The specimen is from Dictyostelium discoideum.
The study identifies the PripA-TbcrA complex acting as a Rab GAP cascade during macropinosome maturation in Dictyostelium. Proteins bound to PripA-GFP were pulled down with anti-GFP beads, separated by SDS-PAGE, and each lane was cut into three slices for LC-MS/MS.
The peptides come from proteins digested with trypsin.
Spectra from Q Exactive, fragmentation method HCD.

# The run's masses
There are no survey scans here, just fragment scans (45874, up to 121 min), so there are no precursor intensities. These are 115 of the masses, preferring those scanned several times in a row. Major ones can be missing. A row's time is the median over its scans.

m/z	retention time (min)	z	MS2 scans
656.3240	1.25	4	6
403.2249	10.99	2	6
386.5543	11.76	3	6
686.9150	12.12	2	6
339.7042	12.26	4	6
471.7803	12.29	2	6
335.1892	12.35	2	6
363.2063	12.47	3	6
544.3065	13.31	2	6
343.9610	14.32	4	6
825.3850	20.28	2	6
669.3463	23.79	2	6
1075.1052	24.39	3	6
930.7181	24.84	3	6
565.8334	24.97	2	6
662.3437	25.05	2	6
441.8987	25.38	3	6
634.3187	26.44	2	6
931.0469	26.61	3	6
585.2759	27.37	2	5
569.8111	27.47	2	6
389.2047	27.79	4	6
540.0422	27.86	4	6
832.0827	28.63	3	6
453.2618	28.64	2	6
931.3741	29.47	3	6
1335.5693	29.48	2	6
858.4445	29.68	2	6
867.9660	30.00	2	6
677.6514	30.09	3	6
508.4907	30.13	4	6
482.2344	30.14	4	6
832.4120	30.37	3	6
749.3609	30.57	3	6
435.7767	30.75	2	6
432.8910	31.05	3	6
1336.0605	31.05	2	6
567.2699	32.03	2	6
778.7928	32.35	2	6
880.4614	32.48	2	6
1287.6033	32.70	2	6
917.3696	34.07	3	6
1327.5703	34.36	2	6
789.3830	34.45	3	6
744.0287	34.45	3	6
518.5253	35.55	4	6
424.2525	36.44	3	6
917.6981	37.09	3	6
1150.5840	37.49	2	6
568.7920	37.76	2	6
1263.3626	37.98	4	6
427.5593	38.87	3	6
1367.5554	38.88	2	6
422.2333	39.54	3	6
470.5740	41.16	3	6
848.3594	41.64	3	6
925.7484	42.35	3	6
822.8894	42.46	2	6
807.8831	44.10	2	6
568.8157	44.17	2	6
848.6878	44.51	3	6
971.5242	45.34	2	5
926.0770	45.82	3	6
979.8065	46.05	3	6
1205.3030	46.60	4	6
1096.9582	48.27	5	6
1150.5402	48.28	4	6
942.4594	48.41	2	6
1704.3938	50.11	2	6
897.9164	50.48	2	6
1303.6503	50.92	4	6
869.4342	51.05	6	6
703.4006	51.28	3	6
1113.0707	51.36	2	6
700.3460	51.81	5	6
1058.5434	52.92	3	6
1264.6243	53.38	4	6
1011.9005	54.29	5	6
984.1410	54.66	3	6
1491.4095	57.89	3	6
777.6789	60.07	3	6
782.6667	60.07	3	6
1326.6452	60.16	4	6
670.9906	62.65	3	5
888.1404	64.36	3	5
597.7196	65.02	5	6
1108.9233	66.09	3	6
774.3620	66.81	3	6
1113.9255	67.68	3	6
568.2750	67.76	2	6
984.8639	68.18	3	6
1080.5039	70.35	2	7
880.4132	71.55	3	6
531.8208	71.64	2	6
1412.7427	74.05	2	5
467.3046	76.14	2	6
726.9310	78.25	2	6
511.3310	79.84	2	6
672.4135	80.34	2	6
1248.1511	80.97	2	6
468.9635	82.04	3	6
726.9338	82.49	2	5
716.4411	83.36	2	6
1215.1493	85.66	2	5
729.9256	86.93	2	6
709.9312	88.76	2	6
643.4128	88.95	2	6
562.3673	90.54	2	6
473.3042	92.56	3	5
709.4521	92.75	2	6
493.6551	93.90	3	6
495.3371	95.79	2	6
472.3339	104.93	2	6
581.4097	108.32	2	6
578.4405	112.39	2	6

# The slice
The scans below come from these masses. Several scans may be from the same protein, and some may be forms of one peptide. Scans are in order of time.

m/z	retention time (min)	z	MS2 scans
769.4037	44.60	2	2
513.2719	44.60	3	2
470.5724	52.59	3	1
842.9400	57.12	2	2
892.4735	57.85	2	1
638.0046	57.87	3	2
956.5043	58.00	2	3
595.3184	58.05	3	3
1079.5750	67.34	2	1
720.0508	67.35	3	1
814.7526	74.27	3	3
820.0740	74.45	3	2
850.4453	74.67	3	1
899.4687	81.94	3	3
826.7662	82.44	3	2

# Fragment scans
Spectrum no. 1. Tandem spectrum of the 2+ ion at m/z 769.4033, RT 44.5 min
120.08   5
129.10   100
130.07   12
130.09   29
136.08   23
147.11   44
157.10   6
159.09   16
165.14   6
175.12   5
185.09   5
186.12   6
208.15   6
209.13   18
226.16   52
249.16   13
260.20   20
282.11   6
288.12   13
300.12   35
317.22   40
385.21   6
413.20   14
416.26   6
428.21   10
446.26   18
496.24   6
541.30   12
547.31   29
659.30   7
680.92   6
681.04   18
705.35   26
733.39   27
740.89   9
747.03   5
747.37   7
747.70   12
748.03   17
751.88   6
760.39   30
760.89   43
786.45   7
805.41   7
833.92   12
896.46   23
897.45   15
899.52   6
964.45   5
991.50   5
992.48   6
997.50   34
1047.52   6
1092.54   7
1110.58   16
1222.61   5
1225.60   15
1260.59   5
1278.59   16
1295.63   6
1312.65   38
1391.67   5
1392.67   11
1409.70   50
Fragment annotation: [(147.11, "y1"), (260.20, "y2"), (317.22, "y3"), (446.26, "y4"), (547.31, "y5"), (733.39, "y6"), (896.46, "y7"), (997.50, "y8"), (1110.58, "y9"), (1225.60, "y10"), (1312.65, "y11"), (1409.70, "y12"), (705.35, "y12²⁺"), (226.16, "b2"), (428.21, "b4"), (541.30, "b5"), (805.41, "b7"), (991.50, "b8"), (496.24, "b8²⁺"), (1092.54, "b9"), (1278.59, "b11"), (1391.67, "b12"), (129.10, "y1-H2O"), (130.09, "y1-NH3"), (1295.63, "y11-NH3"), (1392.67, "y12-NH3"), (208.15, "b2-H2O"), (209.13, "b2-NH3"), (1260.59, "b11-H2O"), (760.39, "precursor-H2O²⁺"), (760.89, "precursor-NH3²⁺"), (157.10, "internal PS-CO"), (185.09, "internal PS"), (282.11, "internal PSD-H2O"), (288.12, "internal TEG"), (300.12, "internal PSD"), (413.20, "internal PSDL"), (136.08, "Imm-Y"), (159.09, "Imm-W")]
Matches: {"KPSDLTYWTEGLK": "confident, 99%"}
Protein: PH domain-containing protein DDB_G0275795 (DDB_G0275795, Q1ZXL0)

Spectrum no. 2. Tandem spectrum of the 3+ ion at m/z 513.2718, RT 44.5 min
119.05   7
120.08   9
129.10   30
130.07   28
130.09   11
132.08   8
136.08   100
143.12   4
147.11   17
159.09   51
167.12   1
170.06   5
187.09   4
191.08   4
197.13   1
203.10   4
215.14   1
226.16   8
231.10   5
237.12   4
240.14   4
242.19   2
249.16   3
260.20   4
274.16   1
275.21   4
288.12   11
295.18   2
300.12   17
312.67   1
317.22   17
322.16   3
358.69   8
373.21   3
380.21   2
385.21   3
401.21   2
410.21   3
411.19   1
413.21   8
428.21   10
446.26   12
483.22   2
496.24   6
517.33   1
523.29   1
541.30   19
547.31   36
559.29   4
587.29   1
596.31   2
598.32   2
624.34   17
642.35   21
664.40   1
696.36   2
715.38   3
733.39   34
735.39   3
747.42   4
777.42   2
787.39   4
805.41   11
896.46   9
The same neutral mass as scan 1, at another charge and at about the same time. The peaks in common include scan 1's b7, y1, y2, y3, y4, y5, y6 and y7.
Fragment annotation: [(147.11, "y1"), (260.20, "y2"), (317.22, "y3"), (446.26, "y4"), (547.31, "y5"), (274.16, "y5²⁺"), (733.39, "y6"), (896.46, "y7"), (226.16, "b2"), (541.30, "b5"), (642.35, "b6"), (805.41, "b7"), (129.10, "y1-H2O"), (130.09, "y1-NH3"), (242.19, "y2-H2O"), (715.38, "y6-H2O"), (358.69, "y6-NH3²⁺"), (295.18, "b3-H2O"), (410.21, "b4-H2O"), (411.19, "b4-NH3"), (523.29, "b5-H2O"), (624.34, "b6-H2O"), (312.67, "b6-H2O²⁺"), (787.39, "b7-H2O"), (777.42, "a7"), (197.13, "internal LT-H2O"), (203.10, "internal TE-CO"), (215.14, "internal LT"), (231.10, "internal TE"), (288.12, "internal TEG"), (300.12, "internal PSD"), (401.21, "internal TEGL"), (413.21, "internal PSDL"), (136.08, "Imm-Y"), (159.09, "Imm-W")]
Matches: {"KPSDLTYWTEGLK": "confident, 99%"}
Protein: PH domain-containing protein DDB_G0275795 (DDB_G0275795, Q1ZXL0)

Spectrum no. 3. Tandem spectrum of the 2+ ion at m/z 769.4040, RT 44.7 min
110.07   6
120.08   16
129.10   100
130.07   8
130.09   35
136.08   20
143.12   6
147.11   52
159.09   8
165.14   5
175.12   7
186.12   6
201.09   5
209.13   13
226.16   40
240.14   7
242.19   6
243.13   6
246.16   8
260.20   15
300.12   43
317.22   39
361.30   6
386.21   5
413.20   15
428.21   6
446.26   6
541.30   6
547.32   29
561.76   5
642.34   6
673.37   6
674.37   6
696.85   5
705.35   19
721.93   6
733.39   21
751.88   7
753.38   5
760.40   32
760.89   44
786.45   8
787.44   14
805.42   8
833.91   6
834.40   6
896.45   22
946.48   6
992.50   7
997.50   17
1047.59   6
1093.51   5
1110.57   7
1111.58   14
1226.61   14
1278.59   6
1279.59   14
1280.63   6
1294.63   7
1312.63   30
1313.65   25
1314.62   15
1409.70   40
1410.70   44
The same neutral mass as scan 2, in a different charge state and at about the same time. Shared peaks include scan 2's b7, y1, y2, y3, y4, y5, y6 and y7.
Fragment annotation: [(147.11, "y1"), (260.20, "y2"), (317.22, "y3"), (446.26, "y4"), (547.32, "y5"), (733.39, "y6"), (896.45, "y7"), (997.50, "y8"), (1110.57, "y9"), (1312.63, "y11"), (1409.70, "y12"), (705.35, "y12²⁺"), (226.16, "b2"), (428.21, "b4"), (541.30, "b5"), (642.34, "b6"), (805.42, "b7"), (1278.59, "b11"), (129.10, "y1-H2O"), (130.09, "y1-NH3"), (242.19, "y2-H2O"), (1294.63, "y11-H2O"), (696.85, "y12-NH3²⁺"), (209.13, "b2-NH3"), (760.40, "precursor-H2O²⁺"), (760.89, "precursor-NH3²⁺"), (300.12, "internal PSD"), (413.20, "internal PSDL"), (136.08, "Imm-Y"), (159.09, "Imm-W"), (1410.70, "y12 isotope")]
Matches: {"KPSDLTYWTEGLK": "confident, 99%"}
Protein: PH domain-containing protein DDB_G0275795 (DDB_G0275795, Q1ZXL0)

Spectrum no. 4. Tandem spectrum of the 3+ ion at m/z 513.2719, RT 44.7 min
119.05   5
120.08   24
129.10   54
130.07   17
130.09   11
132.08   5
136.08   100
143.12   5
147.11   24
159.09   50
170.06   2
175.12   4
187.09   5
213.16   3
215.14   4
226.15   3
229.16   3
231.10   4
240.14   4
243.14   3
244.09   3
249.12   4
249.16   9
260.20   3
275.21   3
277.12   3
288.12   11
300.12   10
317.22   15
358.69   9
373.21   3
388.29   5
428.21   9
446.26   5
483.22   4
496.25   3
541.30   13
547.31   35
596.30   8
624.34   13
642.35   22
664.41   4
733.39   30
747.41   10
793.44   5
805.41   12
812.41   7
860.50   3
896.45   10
The same precursor as scan 2 and at about the same time. The peaks in common include that scan's b7, y1, y2, y3, y4, y5, y6 and y7.
Fragment annotation: [(147.11, "y1"), (260.20, "y2"), (317.22, "y3"), (446.26, "y4"), (547.31, "y5"), (733.39, "y6"), (896.45, "y7"), (226.15, "b2"), (428.21, "b4"), (541.30, "b5"), (642.35, "b6"), (805.41, "b7"), (496.25, "b8²⁺"), (129.10, "y1-H2O"), (130.09, "y1-NH3"), (358.69, "y6-NH3²⁺"), (624.34, "b6-H2O"), (215.14, "internal LT"), (231.10, "internal TE"), (288.12, "internal TEG"), (300.12, "internal PSD"), (136.08, "Imm-Y"), (159.09, "Imm-W")]
Matches: {"KPSDLTYWTEGLK": "confident, 99%"}
Protein: PH domain-containing protein DDB_G0275795 (DDB_G0275795, Q1ZXL0)

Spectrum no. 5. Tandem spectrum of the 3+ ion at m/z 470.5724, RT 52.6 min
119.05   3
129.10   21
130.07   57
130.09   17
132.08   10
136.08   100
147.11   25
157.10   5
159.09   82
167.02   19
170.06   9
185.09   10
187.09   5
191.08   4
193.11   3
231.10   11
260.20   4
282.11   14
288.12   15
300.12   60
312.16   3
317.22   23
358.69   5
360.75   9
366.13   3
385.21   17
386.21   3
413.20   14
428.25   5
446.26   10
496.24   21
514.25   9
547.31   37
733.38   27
Against scan 1, the neutral mass is about 128.10 Da lighter. The peaks in common include scan 1's y1, y2, y3, y4, y5 and y6. Shifted by that mass: scan 1's b4 to 300.12 (b3 here), b5 to 413.20 (b4 here).
Fragment annotation: [(147.11, "y1"), (260.20, "y2"), (317.22, "y3"), (446.26, "y4"), (547.31, "y5"), (733.38, "y6"), (185.09, "b2"), (300.12, "b3"), (413.20, "b4"), (514.25, "b5"), (129.10, "y1-H2O"), (130.09, "y1-NH3"), (428.25, "y4-H2O"), (358.69, "y6-NH3²⁺"), (282.11, "b3-H2O"), (496.24, "b5-H2O"), (157.10, "a2"), (385.21, "a4"), (231.10, "internal TE"), (288.12, "internal TEG"), (136.08, "Imm-Y"), (159.09, "Imm-W")]
Matches: {"PSDLTYWTEGLK": "confident, 99%"}
Protein: PH domain-containing protein DDB_G0275795 (DDB_G0275795, Q1ZXL0)

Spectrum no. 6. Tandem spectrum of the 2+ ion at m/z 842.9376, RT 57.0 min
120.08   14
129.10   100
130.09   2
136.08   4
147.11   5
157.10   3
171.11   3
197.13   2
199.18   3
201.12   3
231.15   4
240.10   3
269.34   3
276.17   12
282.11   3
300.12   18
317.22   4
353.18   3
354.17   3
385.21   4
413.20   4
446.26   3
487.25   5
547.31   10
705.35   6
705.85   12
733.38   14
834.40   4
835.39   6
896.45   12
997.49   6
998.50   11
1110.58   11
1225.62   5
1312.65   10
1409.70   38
Against scan 4, this peptide measures about 147.07 Da heavier. The peaks in common include that scan's y1, y3, y4, y5, y6 and y7.
Fragment annotation: [(147.11, "y1"), (317.22, "y3"), (446.26, "y4"), (547.31, "y5"), (733.38, "y6"), (896.45, "y7"), (997.49, "y8"), (1110.58, "y9"), (1225.62, "y10"), (1312.65, "y11"), (1409.70, "y12"), (705.35, "y12²⁺"), (276.17, "b2"), (129.10, "y1-H2O"), (130.09, "y1-NH3"), (171.11, "internal GL"), (282.11, "internal PSD-H2O"), (300.12, "internal PSD"), (413.20, "internal PSDL"), (120.08, "Imm-F"), (136.08, "Imm-Y")]
Matches: {"FKPSDLTYWTEGLK": "confident, 99%"}
Protein: PH domain-containing protein DDB_G0275795 (DDB_G0275795, Q1ZXL0)

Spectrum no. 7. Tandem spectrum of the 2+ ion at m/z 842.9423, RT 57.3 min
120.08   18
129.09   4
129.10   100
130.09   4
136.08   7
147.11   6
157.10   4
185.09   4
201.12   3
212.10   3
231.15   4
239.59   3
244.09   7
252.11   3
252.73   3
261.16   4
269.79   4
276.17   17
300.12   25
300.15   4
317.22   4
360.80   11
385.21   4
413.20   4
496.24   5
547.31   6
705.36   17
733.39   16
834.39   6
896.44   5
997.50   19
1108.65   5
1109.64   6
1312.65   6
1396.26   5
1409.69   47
Same precursor as scan 6 and at about the same time. Recurring here: scan 6's y3, y5, y6, y7, y8, y11, y12 and y12²⁺.
Fragment annotation: [(147.11, "y1"), (317.22, "y3"), (547.31, "y5"), (733.39, "y6"), (896.44, "y7"), (997.50, "y8"), (1312.65, "y11"), (1409.69, "y12"), (705.36, "y12²⁺"), (276.17, "b2"), (129.10, "y1-H2O"), (130.09, "y1-NH3"), (157.10, "internal PS-CO"), (185.09, "internal PS"), (300.12, "internal PSD"), (300.15, "internal EGL"), (413.20, "internal PSDL"), (120.08, "Imm-F"), (136.08, "Imm-Y")]
Matches: {"FKPSDLTYWTEGLK": "confident, 99%"}
Protein: PH domain-containing protein DDB_G0275795 (DDB_G0275795, Q1ZXL0)

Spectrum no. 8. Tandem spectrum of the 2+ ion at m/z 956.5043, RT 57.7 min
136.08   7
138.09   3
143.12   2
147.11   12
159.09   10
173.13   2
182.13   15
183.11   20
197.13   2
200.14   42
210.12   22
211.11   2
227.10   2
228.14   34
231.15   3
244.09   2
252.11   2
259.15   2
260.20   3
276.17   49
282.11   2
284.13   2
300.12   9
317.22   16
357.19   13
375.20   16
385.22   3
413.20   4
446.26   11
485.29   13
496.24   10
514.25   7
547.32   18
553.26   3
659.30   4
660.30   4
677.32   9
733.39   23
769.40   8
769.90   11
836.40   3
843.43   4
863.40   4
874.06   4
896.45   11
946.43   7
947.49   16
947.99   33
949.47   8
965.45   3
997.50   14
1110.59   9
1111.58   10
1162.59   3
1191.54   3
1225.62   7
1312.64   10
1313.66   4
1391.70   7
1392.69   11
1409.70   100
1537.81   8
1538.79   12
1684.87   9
Against scan 7, the neutral mass is about 227.12 Da heavier. Recurring here: that scan's y1, y3, y5, y6, y7, y8, y11 and y12.
Fragment annotation: [(147.11, "y1"), (260.20, "y2"), (317.22, "y3"), (446.26, "y4"), (547.32, "y5"), (733.39, "y6"), (896.45, "y7"), (997.50, "y8"), (1110.59, "y9"), (1225.62, "y10"), (1312.64, "y11"), (1409.70, "y12"), (769.40, "y13²⁺"), (1684.87, "y14"), (228.14, "b2"), (375.20, "b3"), (1391.70, "y12-H2O"), (210.12, "b2-H2O"), (211.11, "b2-NH3"), (357.19, "b3-H2O"), (485.29, "b4-H2O"), (1162.59, "b10-NH3"), (200.14, "a2"), (947.49, "precursor-H2O²⁺"), (947.99, "precursor-NH3²⁺"), (276.17, "internal FK"), (282.11, "internal PSD-H2O"), (300.12, "internal PSD"), (413.20, "internal PSDL"), (514.25, "internal PSDLT"), (677.32, "internal PSDLTY"), (136.08, "Imm-Y"), (159.09, "Imm-W"), (769.90, "y13²⁺ isotope"), (1111.58, "y9 isotope")]
Matches: {"QVFKPSDLTYWTEGLK": "confident, 99%"}
Protein: PH domain-containing protein DDB_G0275795 (DDB_G0275795, Q1ZXL0)

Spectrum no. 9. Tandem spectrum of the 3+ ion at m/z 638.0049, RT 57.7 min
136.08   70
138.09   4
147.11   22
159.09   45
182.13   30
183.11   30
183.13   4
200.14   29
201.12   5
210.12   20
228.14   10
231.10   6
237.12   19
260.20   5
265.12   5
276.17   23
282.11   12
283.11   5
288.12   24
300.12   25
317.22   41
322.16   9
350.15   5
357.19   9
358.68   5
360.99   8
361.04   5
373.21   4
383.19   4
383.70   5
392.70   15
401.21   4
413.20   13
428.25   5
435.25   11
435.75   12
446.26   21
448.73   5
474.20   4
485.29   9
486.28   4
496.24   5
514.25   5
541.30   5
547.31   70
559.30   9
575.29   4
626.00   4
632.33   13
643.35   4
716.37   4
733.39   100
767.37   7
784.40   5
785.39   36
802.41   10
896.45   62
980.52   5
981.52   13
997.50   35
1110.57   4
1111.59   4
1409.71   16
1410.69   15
Same neutral mass as scan 8, at another charge and at about the same time. Shared peaks include scan 8's y2, y3, y4, y5, y6, y7, y8 and y12.
Fragment annotation: [(147.11, "y1"), (260.20, "y2"), (317.22, "y3"), (446.26, "y4"), (547.31, "y5"), (733.39, "y6"), (896.45, "y7"), (448.73, "y7²⁺"), (997.50, "y8"), (1409.71, "y12"), (228.14, "b2"), (802.41, "b7"), (428.25, "y4-H2O"), (716.37, "y6-NH3"), (358.68, "y6-NH3²⁺"), (210.12, "b2-H2O"), (357.19, "b3-H2O"), (485.29, "b4-H2O"), (486.28, "b4-NH3"), (784.40, "b7-H2O"), (785.39, "b7-NH3"), (392.70, "b7-H2O²⁺"), (200.14, "a2"), (632.33, "precursor-NH3³⁺"), (231.10, "internal TE"), (237.12, "internal TY-CO"), (265.12, "internal TY"), (276.17, "internal FK"), (282.11, "internal PSD-H2O"), (288.12, "internal TEG"), (300.12, "internal PSD"), (322.16, "internal YW-CO"), (350.15, "internal YW"), (401.21, "internal TEGL"), (413.20, "internal PSDL"), (474.20, "internal WTEG"), (514.25, "internal PSDLT"), (136.08, "Imm-Y"), (159.09, "Imm-W")]
Matches: {"QVFKPSDLTYWTEGLK": "confident, 99%"}
Protein: PH domain-containing protein DDB_G0275795 (DDB_G0275795, Q1ZXL0)

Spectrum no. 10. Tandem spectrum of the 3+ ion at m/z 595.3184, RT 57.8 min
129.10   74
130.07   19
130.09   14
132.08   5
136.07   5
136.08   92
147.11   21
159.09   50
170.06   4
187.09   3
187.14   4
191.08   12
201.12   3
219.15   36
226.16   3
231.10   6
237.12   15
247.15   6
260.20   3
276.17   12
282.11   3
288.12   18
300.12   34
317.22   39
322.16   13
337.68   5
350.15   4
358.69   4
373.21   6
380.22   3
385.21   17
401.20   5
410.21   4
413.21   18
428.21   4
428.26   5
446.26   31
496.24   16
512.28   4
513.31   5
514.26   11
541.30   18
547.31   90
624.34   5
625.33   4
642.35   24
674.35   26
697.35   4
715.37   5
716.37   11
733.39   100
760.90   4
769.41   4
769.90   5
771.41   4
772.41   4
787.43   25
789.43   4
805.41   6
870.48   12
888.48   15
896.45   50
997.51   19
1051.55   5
Compared with scan 7, the neutral mass is about 99.06 Da heavier. Recurring here: that scan's y1, y3, y5, y6, y7 and y8.
Fragment annotation: [(147.11, "y1"), (260.20, "y2"), (317.22, "y3"), (446.26, "y4"), (547.31, "y5"), (733.39, "y6"), (896.45, "y7"), (997.51, "y8"), (247.15, "b2"), (674.35, "b6"), (337.68, "b6²⁺"), (787.43, "b7"), (888.48, "b8"), (1051.55, "b9"), (129.10, "y1-H2O"), (130.09, "y1-NH3"), (715.37, "y6-H2O"), (716.37, "y6-NH3"), (358.69, "y6-NH3²⁺"), (870.48, "b8-H2O"), (219.15, "a2"), (226.16, "internal KP"), (231.10, "internal TE"), (276.17, "internal FK"), (282.11, "internal PSD-H2O"), (288.12, "internal TEG"), (300.12, "internal PSD"), (322.16, "internal YW-CO"), (350.15, "internal YW"), (401.20, "internal TEGL"), (413.21, "internal PSDL"), (514.26, "internal PSDLT"), (136.08, "Imm-Y"), (159.09, "Imm-W")]
Matches: {"VFKPSDLTYWTEGLK": "confident, 99%"}
Protein: PH domain-containing protein DDB_G0275795 (DDB_G0275795, Q1ZXL0)

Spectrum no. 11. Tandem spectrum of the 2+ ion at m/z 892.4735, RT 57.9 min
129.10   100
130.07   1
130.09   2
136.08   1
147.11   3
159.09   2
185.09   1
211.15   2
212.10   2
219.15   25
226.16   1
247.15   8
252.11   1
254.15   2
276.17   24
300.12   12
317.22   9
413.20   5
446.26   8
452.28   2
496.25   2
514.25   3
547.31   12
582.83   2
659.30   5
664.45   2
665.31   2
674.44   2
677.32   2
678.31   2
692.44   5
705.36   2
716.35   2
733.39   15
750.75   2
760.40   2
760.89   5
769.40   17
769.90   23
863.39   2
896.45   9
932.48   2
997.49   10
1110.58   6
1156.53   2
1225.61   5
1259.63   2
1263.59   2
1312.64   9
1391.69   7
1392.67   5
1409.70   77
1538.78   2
Same neutral mass as scan 10, at another charge and at about the same time. The peaks in common include that scan's b2, y1, y3, y4, y5, y6, y7 and y8.
Fragment annotation: [(147.11, "y1"), (317.22, "y3"), (446.26, "y4"), (547.31, "y5"), (733.39, "y6"), (896.45, "y7"), (997.49, "y8"), (1110.58, "y9"), (1225.61, "y10"), (1312.64, "y11"), (1409.70, "y12"), (705.36, "y12²⁺"), (769.40, "y13²⁺"), (247.15, "b2"), (129.10, "y1-H2O"), (130.09, "y1-NH3"), (716.35, "y6-NH3"), (1391.69, "y12-H2O"), (1392.67, "y12-NH3"), (760.40, "y13-H2O²⁺"), (760.89, "y13-NH3²⁺"), (219.15, "a2"), (185.09, "internal PS"), (226.16, "internal KP"), (276.17, "internal FK"), (300.12, "internal PSD"), (413.20, "internal PSDL"), (514.25, "internal PSDLT"), (677.32, "internal PSDLTY"), (136.08, "Imm-Y"), (159.09, "Imm-W"), (769.90, "y13²⁺ isotope")]
Matches: {"VFKPSDLTYWTEGLK": "confident, 99%"}
Protein: PH domain-containing protein DDB_G0275795 (DDB_G0275795, Q1ZXL0)

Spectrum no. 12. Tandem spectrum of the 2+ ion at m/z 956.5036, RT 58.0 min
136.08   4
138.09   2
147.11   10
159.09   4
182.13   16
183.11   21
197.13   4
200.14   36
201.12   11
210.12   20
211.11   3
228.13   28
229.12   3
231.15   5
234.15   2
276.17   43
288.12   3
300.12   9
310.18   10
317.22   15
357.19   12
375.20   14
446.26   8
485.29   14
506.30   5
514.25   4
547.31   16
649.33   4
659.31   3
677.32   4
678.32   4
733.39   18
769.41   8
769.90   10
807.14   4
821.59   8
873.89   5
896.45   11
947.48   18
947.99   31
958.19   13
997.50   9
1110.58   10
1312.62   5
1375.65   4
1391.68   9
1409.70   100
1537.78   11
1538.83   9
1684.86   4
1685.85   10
The same neutral mass as scan 9, at another charge and at about the same time. Shared peaks include scan 9's y1, y3, y4, y5, y6, y7, y8 and y12.
Fragment annotation: [(147.11, "y1"), (317.22, "y3"), (446.26, "y4"), (547.31, "y5"), (733.39, "y6"), (896.45, "y7"), (997.50, "y8"), (1110.58, "y9"), (1312.62, "y11"), (1409.70, "y12"), (1537.78, "y13"), (769.41, "y13²⁺"), (1684.86, "y14"), (228.13, "b2"), (375.20, "b3"), (1391.68, "y12-H2O"), (210.12, "b2-H2O"), (211.11, "b2-NH3"), (357.19, "b3-H2O"), (485.29, "b4-H2O"), (200.14, "a2"), (947.48, "precursor-H2O²⁺"), (947.99, "precursor-NH3²⁺"), (201.12, "internal DL-CO"), (229.12, "internal DL"), (276.17, "internal FK"), (288.12, "internal TEG"), (300.12, "internal PSD"), (514.25, "internal PSDLT"), (136.08, "Imm-Y"), (159.09, "Imm-W"), (769.90, "y13²⁺ isotope")]
Matches: {"QVFKPSDLTYWTEGLK": "confident, 99%"}
Protein: PH domain-containing protein DDB_G0275795 (DDB_G0275795, Q1ZXL0)

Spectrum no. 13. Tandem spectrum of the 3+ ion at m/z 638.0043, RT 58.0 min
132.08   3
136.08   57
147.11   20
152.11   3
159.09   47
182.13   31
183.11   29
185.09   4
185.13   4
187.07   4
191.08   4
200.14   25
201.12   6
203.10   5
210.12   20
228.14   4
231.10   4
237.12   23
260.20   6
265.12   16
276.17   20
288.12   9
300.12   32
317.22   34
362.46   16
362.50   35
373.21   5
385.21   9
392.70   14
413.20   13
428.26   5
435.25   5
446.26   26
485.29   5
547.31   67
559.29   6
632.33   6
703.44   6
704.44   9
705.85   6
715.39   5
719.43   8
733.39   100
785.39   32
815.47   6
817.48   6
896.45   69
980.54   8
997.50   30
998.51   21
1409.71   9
Same neutral mass as scan 12, in a different charge state and at about the same time. Shared peaks include scan 12's y1, y3, y4, y5, y6, y7, y8 and y12.
Fragment annotation: [(147.11, "y1"), (260.20, "y2"), (317.22, "y3"), (446.26, "y4"), (547.31, "y5"), (733.39, "y6"), (896.45, "y7"), (997.50, "y8"), (1409.71, "y12"), (228.14, "b2"), (715.39, "y6-H2O"), (210.12, "b2-H2O"), (485.29, "b4-H2O"), (785.39, "b7-NH3"), (392.70, "b7-H2O²⁺"), (200.14, "a2"), (632.33, "precursor-NH3³⁺"), (185.09, "internal PS"), (187.07, "internal EG"), (203.10, "internal TE-CO"), (231.10, "internal TE"), (237.12, "internal TY-CO"), (265.12, "internal TY"), (276.17, "internal FK"), (288.12, "internal TEG"), (300.12, "internal PSD"), (413.20, "internal PSDL"), (136.08, "Imm-Y"), (159.09, "Imm-W")]
Matches: {"QVFKPSDLTYWTEGLK": "confident, 99%"}
Protein: PH domain-containing protein DDB_G0275795 (DDB_G0275795, Q1ZXL0)

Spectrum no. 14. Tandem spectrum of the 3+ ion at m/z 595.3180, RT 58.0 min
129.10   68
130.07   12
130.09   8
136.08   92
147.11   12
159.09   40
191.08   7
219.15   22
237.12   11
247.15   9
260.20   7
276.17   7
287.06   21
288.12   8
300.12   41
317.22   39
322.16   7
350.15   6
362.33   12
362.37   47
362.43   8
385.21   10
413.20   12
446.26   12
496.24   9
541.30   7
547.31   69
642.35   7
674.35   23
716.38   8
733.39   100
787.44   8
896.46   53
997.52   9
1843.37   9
The same neutral mass as scan 11, at another charge and at about the same time. Recurring here: that scan's b2, y1, y3, y4, y5, y6 and y7.
Fragment annotation: [(147.11, "y1"), (260.20, "y2"), (317.22, "y3"), (446.26, "y4"), (547.31, "y5"), (733.39, "y6"), (896.46, "y7"), (247.15, "b2"), (674.35, "b6"), (787.44, "b7"), (129.10, "y1-H2O"), (130.09, "y1-NH3"), (219.15, "a2"), (276.17, "internal FK"), (288.12, "internal TEG"), (300.12, "internal PSD"), (322.16, "internal YW-CO"), (350.15, "internal YW"), (413.20, "internal PSDL"), (136.08, "Imm-Y"), (159.09, "Imm-W")]
Matches: {"VFKPSDLTYWTEGLK": "confident, 99%"}
Protein: PH domain-containing protein DDB_G0275795 (DDB_G0275795, Q1ZXL0)

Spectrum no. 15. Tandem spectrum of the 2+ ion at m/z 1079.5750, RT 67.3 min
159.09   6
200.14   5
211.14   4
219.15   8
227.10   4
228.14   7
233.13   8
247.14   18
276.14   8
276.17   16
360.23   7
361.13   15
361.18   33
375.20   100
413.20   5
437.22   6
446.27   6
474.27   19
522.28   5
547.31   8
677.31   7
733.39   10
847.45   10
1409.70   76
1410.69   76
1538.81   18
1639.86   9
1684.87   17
Compared with scan 8, the neutral mass is about 246.14 Da heavier. Shared peaks include that scan's y5, y6, y12 and y14. Moved by the same mass: scan 8's b2 to 474.27 (b4 here).
Fragment annotation: [(547.31, "y5"), (733.39, "y6"), (1409.70, "y12"), (1684.87, "y14"), (247.14, "b2"), (375.20, "b3"), (474.27, "b4"), (219.15, "a2"), (200.14, "internal QV-CO"), (228.14, "internal QV"), (276.14, "internal FQ"), (276.17, "internal FK"), (522.28, "internal FQVF"), (677.31, "internal PSDLTY"), (159.09, "Imm-W")]
Matches: {"VFQVFKPSDLTYWTEGLK": "fairly confident, 90%"}
Protein: PH domain-containing protein DDB_G0275795 (DDB_G0275795, Q1ZXL0)

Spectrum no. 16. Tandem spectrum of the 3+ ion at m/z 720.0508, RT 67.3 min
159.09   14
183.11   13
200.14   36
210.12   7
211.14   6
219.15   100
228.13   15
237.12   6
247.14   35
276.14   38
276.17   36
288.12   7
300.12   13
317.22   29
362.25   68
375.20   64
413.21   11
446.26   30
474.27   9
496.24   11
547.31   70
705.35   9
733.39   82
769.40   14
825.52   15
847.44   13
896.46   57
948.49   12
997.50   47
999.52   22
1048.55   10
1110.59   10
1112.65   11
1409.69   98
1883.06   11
Same neutral mass as scan 15, in a different charge state and at about the same time. The peaks in common include scan 15's b2, b3, b4, y5, y6 and y12.
Fragment annotation: [(317.22, "y3"), (446.26, "y4"), (547.31, "y5"), (733.39, "y6"), (896.46, "y7"), (997.50, "y8"), (1110.59, "y9"), (1409.69, "y12"), (705.35, "y12²⁺"), (769.40, "y13²⁺"), (247.14, "b2"), (375.20, "b3"), (474.27, "b4"), (1048.55, "b9"), (219.15, "a2"), (200.14, "internal QV-CO"), (228.13, "internal QV"), (276.14, "internal FQ"), (276.17, "internal FK"), (288.12, "internal TEG"), (300.12, "internal PSD"), (413.21, "internal PSDL"), (159.09, "Imm-W")]
Matches: {"VFQVFKPSDLTYWTEGLK": "confident, 99%"}
Protein: PH domain-containing protein DDB_G0275795 (DDB_G0275795, Q1ZXL0)

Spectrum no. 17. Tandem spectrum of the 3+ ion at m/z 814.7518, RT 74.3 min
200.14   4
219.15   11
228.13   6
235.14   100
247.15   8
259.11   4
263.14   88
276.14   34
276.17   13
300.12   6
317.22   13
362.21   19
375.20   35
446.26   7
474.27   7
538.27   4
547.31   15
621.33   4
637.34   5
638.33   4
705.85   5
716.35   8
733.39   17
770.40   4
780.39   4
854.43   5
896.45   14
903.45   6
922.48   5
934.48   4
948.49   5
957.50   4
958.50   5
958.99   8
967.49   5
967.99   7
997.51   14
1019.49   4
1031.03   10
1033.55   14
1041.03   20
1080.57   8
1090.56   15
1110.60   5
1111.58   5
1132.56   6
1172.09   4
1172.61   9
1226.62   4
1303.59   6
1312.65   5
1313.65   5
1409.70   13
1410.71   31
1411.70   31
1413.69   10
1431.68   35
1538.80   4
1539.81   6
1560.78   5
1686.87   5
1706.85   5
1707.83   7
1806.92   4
Fragment annotation: no assignments
Matches: unassigned

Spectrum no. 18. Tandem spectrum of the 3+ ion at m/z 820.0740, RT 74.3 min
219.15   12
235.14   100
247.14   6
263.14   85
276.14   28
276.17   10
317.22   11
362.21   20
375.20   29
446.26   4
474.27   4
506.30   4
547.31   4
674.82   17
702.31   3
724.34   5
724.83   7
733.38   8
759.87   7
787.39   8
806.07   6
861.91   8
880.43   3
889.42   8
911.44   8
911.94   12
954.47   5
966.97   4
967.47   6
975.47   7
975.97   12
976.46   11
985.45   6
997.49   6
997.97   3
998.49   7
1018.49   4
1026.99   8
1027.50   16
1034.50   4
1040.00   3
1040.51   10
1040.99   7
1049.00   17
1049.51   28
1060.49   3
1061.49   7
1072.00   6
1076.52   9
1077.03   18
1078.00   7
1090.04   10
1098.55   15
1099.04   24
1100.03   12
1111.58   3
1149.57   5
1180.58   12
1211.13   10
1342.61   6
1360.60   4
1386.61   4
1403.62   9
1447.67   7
Against scan 16, this peptide measures about 300.07 Da heavier. Shared peaks include that scan's y3, y4, y5, y6 and y8.
Fragment annotation: [(317.22, "y3"), (446.26, "y4"), (547.31, "y5"), (733.38, "y6"), (997.49, "y8"), (1447.67, "y12"), (861.91, "y14²⁺"), (911.44, "y15²⁺"), (975.47, "y16²⁺"), (1049.00, "y17²⁺"), (1098.55, "y18²⁺"), (263.14, "b2"), (362.21, "b3"), (674.82, "b11²⁺"), (1100.03, "b18²⁺"), (966.97, "y16-NH3²⁺"), (1040.00, "y17-H2O²⁺"), (1040.51, "y17-NH3²⁺"), (1090.04, "y18-NH3²⁺"), (997.97, "b16-H2O²⁺"), (235.14, "a2"), (219.15, "internal VF-CO"), (247.14, "internal VF"), (276.14, "internal FQ"), (276.17, "internal FK"), (375.20, "internal VFQ"), (474.27, "internal VFQV"), (911.94, "y15²⁺ isotope"), (967.47, "y16-NH3²⁺ isotope"), (975.97, "y16²⁺ isotope"), (998.49, "y8 isotope"), (1049.51, "y17²⁺ isotope")]
Matches: {"VYVFQVFKPSDLTYWTEGLK + a calcium ion in place of two protons (+37.947 Da) (site open)": "fairly confident, 90%"}
Protein: PH domain-containing protein DDB_G0275795 (DDB_G0275795, Q1ZXL0)

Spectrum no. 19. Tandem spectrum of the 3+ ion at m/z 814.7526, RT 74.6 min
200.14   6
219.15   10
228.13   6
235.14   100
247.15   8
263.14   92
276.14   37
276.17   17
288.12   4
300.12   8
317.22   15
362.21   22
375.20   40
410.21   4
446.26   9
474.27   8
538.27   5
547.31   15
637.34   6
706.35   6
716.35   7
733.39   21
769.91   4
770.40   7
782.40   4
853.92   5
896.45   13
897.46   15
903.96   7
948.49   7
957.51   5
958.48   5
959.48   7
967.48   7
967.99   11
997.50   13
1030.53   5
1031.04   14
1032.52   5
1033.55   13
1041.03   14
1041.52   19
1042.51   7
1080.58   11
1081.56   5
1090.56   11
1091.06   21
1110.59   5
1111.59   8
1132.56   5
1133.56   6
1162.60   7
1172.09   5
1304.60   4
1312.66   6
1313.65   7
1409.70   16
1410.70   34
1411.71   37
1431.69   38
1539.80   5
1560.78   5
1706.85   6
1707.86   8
Against scan 18, this peptide measures about 15.96 Da lighter. Shared peaks include scan 18's b2, b3, y3, y4, y5, y6 and y8. Moved by the same mass, divided by the ion's charge: scan 18's y12 to 1431.69, y14²⁺ to 853.92, y16²⁺ to 967.48, y17²⁺ to 1041.03, y18²⁺ to 1090.56.
Fragment annotation: [(317.22, "y3"), (446.26, "y4"), (547.31, "y5"), (733.39, "y6"), (896.45, "y7"), (997.50, "y8"), (1110.59, "y9"), (1431.69, "y12"), (716.35, "y12²⁺"), (1706.85, "y14"), (853.92, "y14²⁺"), (967.48, "y16²⁺"), (1041.03, "y17²⁺"), (1090.56, "y18²⁺"), (1172.09, "y19²⁺"), (263.14, "b2"), (362.21, "b3"), (637.34, "b5"), (958.48, "y16-H2O²⁺"), (1032.52, "y17-NH3²⁺"), (1081.56, "y18-H2O²⁺"), (235.14, "a2"), (200.14, "internal QV-CO"), (219.15, "internal VF-CO"), (228.13, "internal QV"), (247.15, "internal VF"), (276.14, "internal FQ"), (276.17, "internal FK"), (288.12, "internal TEG"), (375.20, "internal VFQ"), (410.21, "internal YVF"), (474.27, "internal VFQV"), (538.27, "internal YVFQ"), (897.46, "y7 isotope"), (967.99, "y16²⁺ isotope"), (1041.52, "y17²⁺ isotope"), (1091.06, "y18²⁺ isotope"), (1707.86, "y14 isotope")]
Matches: {"VYVFQVFKPSDLTYWTEGLK plus a sodium ion in place of a proton (+21.982 Da), site not determined": "fairly confident, 90%"}
Protein: PH domain-containing protein DDB_G0275795 (DDB_G0275795, Q1ZXL0)

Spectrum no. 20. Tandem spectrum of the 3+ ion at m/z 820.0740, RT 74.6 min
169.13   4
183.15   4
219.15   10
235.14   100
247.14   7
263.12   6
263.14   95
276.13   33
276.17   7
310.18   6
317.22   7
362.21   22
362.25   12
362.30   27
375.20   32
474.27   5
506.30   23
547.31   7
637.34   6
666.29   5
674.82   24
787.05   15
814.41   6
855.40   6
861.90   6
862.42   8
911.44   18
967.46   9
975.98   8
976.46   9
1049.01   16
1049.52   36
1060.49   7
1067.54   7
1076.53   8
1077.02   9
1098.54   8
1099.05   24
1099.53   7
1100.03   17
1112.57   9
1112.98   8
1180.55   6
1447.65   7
Fragment annotation: [(317.22, "y3"), (547.31, "y5"), (1447.65, "y12"), (861.90, "y14²⁺"), (911.44, "y15²⁺"), (1049.01, "y17²⁺"), (1098.54, "y18²⁺"), (787.05, "y19³⁺"), (263.14, "b2"), (362.21, "b3"), (637.34, "b5"), (674.82, "b11²⁺"), (1100.03, "b18²⁺"), (235.14, "a2"), (814.41, "precursor-NH3³⁺"), (219.15, "internal VF-CO"), (247.14, "internal VF"), (276.13, "internal FQ"), (276.17, "internal FK"), (375.20, "internal VFQ"), (474.27, "internal VFQV"), (1049.52, "y17²⁺ isotope")]
Matches: {"VYVFQVFKPSDLTYWTEGLK with a calcium ion in place of two protons (+37.947 Da); the site is not settled": "tentative, 40%"}
Protein: PH domain-containing protein DDB_G0275795 (DDB_G0275795, Q1ZXL0), if the peptide is right

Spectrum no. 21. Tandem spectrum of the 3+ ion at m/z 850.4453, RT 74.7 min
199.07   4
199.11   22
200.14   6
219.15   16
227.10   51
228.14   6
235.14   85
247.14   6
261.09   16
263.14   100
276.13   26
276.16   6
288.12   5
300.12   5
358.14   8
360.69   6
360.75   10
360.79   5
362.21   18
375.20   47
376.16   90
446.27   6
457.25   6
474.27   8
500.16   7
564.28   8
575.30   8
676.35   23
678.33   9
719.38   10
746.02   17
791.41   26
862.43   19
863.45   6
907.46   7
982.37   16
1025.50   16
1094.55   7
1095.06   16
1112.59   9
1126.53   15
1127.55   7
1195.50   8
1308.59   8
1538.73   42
Relative to scan 18, this peptide measures about 91.11 Da heavier. Shared peaks include that scan's b2 and b3. Shifted by that mass, divided by the ion's charge: that scan's y14²⁺ to 907.46 (y15²⁺ here), y17²⁺ to 1094.55 (y18²⁺ here).
Fragment annotation: [(276.16, "y2"), (446.27, "y4"), (575.30, "y5"), (676.35, "y6"), (862.43, "y7"), (1025.50, "y8"), (1126.53, "y9"), (1538.73, "y13"), (907.46, "y15²⁺"), (1094.55, "y18²⁺"), (263.14, "b2"), (362.21, "b3"), (719.38, "b6-NH3"), (235.14, "a2"), (200.14, "internal QV-CO"), (219.15, "internal VF-CO"), (228.14, "internal QV"), (247.14, "internal VF"), (276.13, "internal FQ"), (288.12, "internal TEG"), (375.20, "internal VFQ"), (474.27, "internal VFQV"), (564.28, "internal LTYW"), (1095.06, "y18²⁺ isotope")]
Matches: {"VYVFQVFKPSDLTYWTEGLKE": "confident, 99%"}
Protein: PH domain-containing protein DDB_G0275795 (DDB_G0275795, Q1ZXL0)

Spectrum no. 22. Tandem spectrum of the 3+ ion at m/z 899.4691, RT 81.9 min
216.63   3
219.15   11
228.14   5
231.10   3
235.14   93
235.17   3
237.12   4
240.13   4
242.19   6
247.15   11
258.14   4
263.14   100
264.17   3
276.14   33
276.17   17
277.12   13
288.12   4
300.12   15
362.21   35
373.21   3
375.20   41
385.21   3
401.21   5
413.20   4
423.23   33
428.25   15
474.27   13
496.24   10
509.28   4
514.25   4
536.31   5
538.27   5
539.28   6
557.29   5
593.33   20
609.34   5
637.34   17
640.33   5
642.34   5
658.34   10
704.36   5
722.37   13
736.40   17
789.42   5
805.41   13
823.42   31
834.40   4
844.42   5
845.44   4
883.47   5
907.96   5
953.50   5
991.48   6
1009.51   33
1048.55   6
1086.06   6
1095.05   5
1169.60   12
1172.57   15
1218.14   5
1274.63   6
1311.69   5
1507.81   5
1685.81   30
Compared with scan 21, the neutral mass is about 147.07 Da heavier. Recurring here: scan 21's b2 and b3. Moved by the same mass: scan 21's y2 to 423.23 (y3 here), y4 to 593.33 (y5 here), y5 to 722.37 (y6 here), y6 to 823.42 (y7 here), y7 to 1009.51 (y8 here).
Fragment annotation: [(423.23, "y3"), (536.31, "y4"), (593.33, "y5"), (722.37, "y6"), (823.42, "y7"), (1009.51, "y8"), (1172.57, "y9"), (1685.81, "y14"), (263.14, "b2"), (362.21, "b3"), (509.28, "b4"), (637.34, "b5"), (736.40, "b6"), (883.47, "b7"), (277.12, "y2-H2O"), (704.36, "y6-H2O"), (805.41, "y7-H2O"), (991.48, "y8-H2O"), (496.24, "y8-H2O²⁺"), (834.40, "y14-H2O²⁺"), (235.14, "a2"), (609.34, "a5"), (219.15, "internal VF-CO"), (228.14, "internal QV"), (231.10, "internal TE"), (240.13, "internal KE-H2O"), (242.19, "internal LK"), (247.15, "internal VF"), (258.14, "internal KE"), (276.14, "internal FQ"), (276.17, "internal FK"), (288.12, "internal TEG"), (300.12, "internal PSD"), (375.20, "internal VFQ"), (401.21, "internal TEGL"), (413.20, "internal PSDL"), (428.25, "internal EGLK"), (474.27, "internal VFQV"), (514.25, "internal PSDLT"), (538.27, "internal YVFQ")]
Matches: {"VYVFQVFKPSDLTYWTEGLKEF": "confident, 99%"}
Protein: PH domain-containing protein DDB_G0275795 (DDB_G0275795, Q1ZXL0)

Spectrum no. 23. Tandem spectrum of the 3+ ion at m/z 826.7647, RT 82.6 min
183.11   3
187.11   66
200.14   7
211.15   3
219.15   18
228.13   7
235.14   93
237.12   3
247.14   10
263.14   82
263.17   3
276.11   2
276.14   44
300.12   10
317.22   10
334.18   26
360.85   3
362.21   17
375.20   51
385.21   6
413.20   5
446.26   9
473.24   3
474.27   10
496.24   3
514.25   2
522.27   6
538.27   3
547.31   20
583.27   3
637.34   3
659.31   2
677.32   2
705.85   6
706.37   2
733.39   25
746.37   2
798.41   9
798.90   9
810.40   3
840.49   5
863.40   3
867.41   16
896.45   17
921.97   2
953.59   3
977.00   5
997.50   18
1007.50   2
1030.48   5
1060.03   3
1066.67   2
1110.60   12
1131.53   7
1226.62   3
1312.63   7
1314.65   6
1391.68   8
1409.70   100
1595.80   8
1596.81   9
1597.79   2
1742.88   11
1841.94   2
Compared with scan 18, the neutral mass is about 20.07 Da heavier. The peaks in common include scan 18's b2, b3, y3, y4, y5, y6 and y8.
Fragment annotation: [(317.22, "y3"), (446.26, "y4"), (547.31, "y5"), (733.39, "y6"), (896.45, "y7"), (997.50, "y8"), (1110.60, "y9"), (1312.63, "y11"), (1409.70, "y12"), (1595.80, "y13"), (798.41, "y13²⁺"), (1742.88, "y14"), (1841.94, "y15"), (263.14, "b2"), (362.21, "b3"), (637.34, "b5"), (1391.68, "y12-H2O"), (977.00, "y16-NH3²⁺"), (235.14, "a2"), (200.14, "internal QV-CO"), (219.15, "internal VF-CO"), (228.13, "internal QV"), (247.14, "internal VF"), (276.14, "internal FQ"), (300.12, "internal PSD"), (334.18, "internal FK[Carboxymethyl]"), (375.20, "internal VFQ"), (413.20, "internal PSDL"), (474.27, "internal VFQV"), (522.27, "internal FQVF"), (538.27, "internal YVFQ"), (677.32, "internal PSDLTY"), (1596.81, "y13 isotope")]
Matches: {"VYVFQVFK[Carboxymethyl]PSDLTYWTEGLK": "leaning, 75%"}
Protein: PH domain-containing protein DDB_G0275795 (DDB_G0275795, Q1ZXL0), if the peptide is right

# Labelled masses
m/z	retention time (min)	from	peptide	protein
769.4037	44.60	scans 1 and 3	KPSDLTYWTEGLK	DDB_G0275795
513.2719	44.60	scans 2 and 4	KPSDLTYWTEGLK	DDB_G0275795
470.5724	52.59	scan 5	PSDLTYWTEGLK	DDB_G0275795
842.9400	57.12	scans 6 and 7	FKPSDLTYWTEGLK	DDB_G0275795
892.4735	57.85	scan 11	VFKPSDLTYWTEGLK	DDB_G0275795
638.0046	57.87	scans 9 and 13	QVFKPSDLTYWTEGLK	DDB_G0275795
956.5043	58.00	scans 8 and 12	QVFKPSDLTYWTEGLK	DDB_G0275795
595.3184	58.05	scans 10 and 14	VFKPSDLTYWTEGLK	DDB_G0275795
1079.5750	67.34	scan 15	VFQVFKPSDLTYWTEGLK	DDB_G0275795
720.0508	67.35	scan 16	VFQVFKPSDLTYWTEGLK	DDB_G0275795
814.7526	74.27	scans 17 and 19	VYVFQVFKPSDLTYWTEGLK + a sodium ion in place of a proton (+21.982 Da) (site open)	DDB_G0275795
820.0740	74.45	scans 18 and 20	VYVFQVFKPSDLTYWTEGLK with a calcium ion in place of two protons (+37.947 Da); the site is not settled	DDB_G0275795
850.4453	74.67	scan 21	VYVFQVFKPSDLTYWTEGLKE	DDB_G0275795
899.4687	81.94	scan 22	VYVFQVFKPSDLTYWTEGLKEF	DDB_G0275795
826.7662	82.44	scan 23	VYVFQVFK[Carboxymethyl]PSDLTYWTEGLK (uncertain)	DDB_G0275795, if the peptide is right

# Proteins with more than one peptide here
- Scans 1, 2, 3, 4, 5, 6, 7, 8, 9, 10, 11, 12, 13, 14, 15, 16, 18, 19, 21 and 22: 9 peptides of PH domain-containing protein DDB_G0275795 (DDB_G0275795, Q1ZXL0). These scans cover residues 193-214 of its 808 residues. Scans 20 and 23 may belong here too.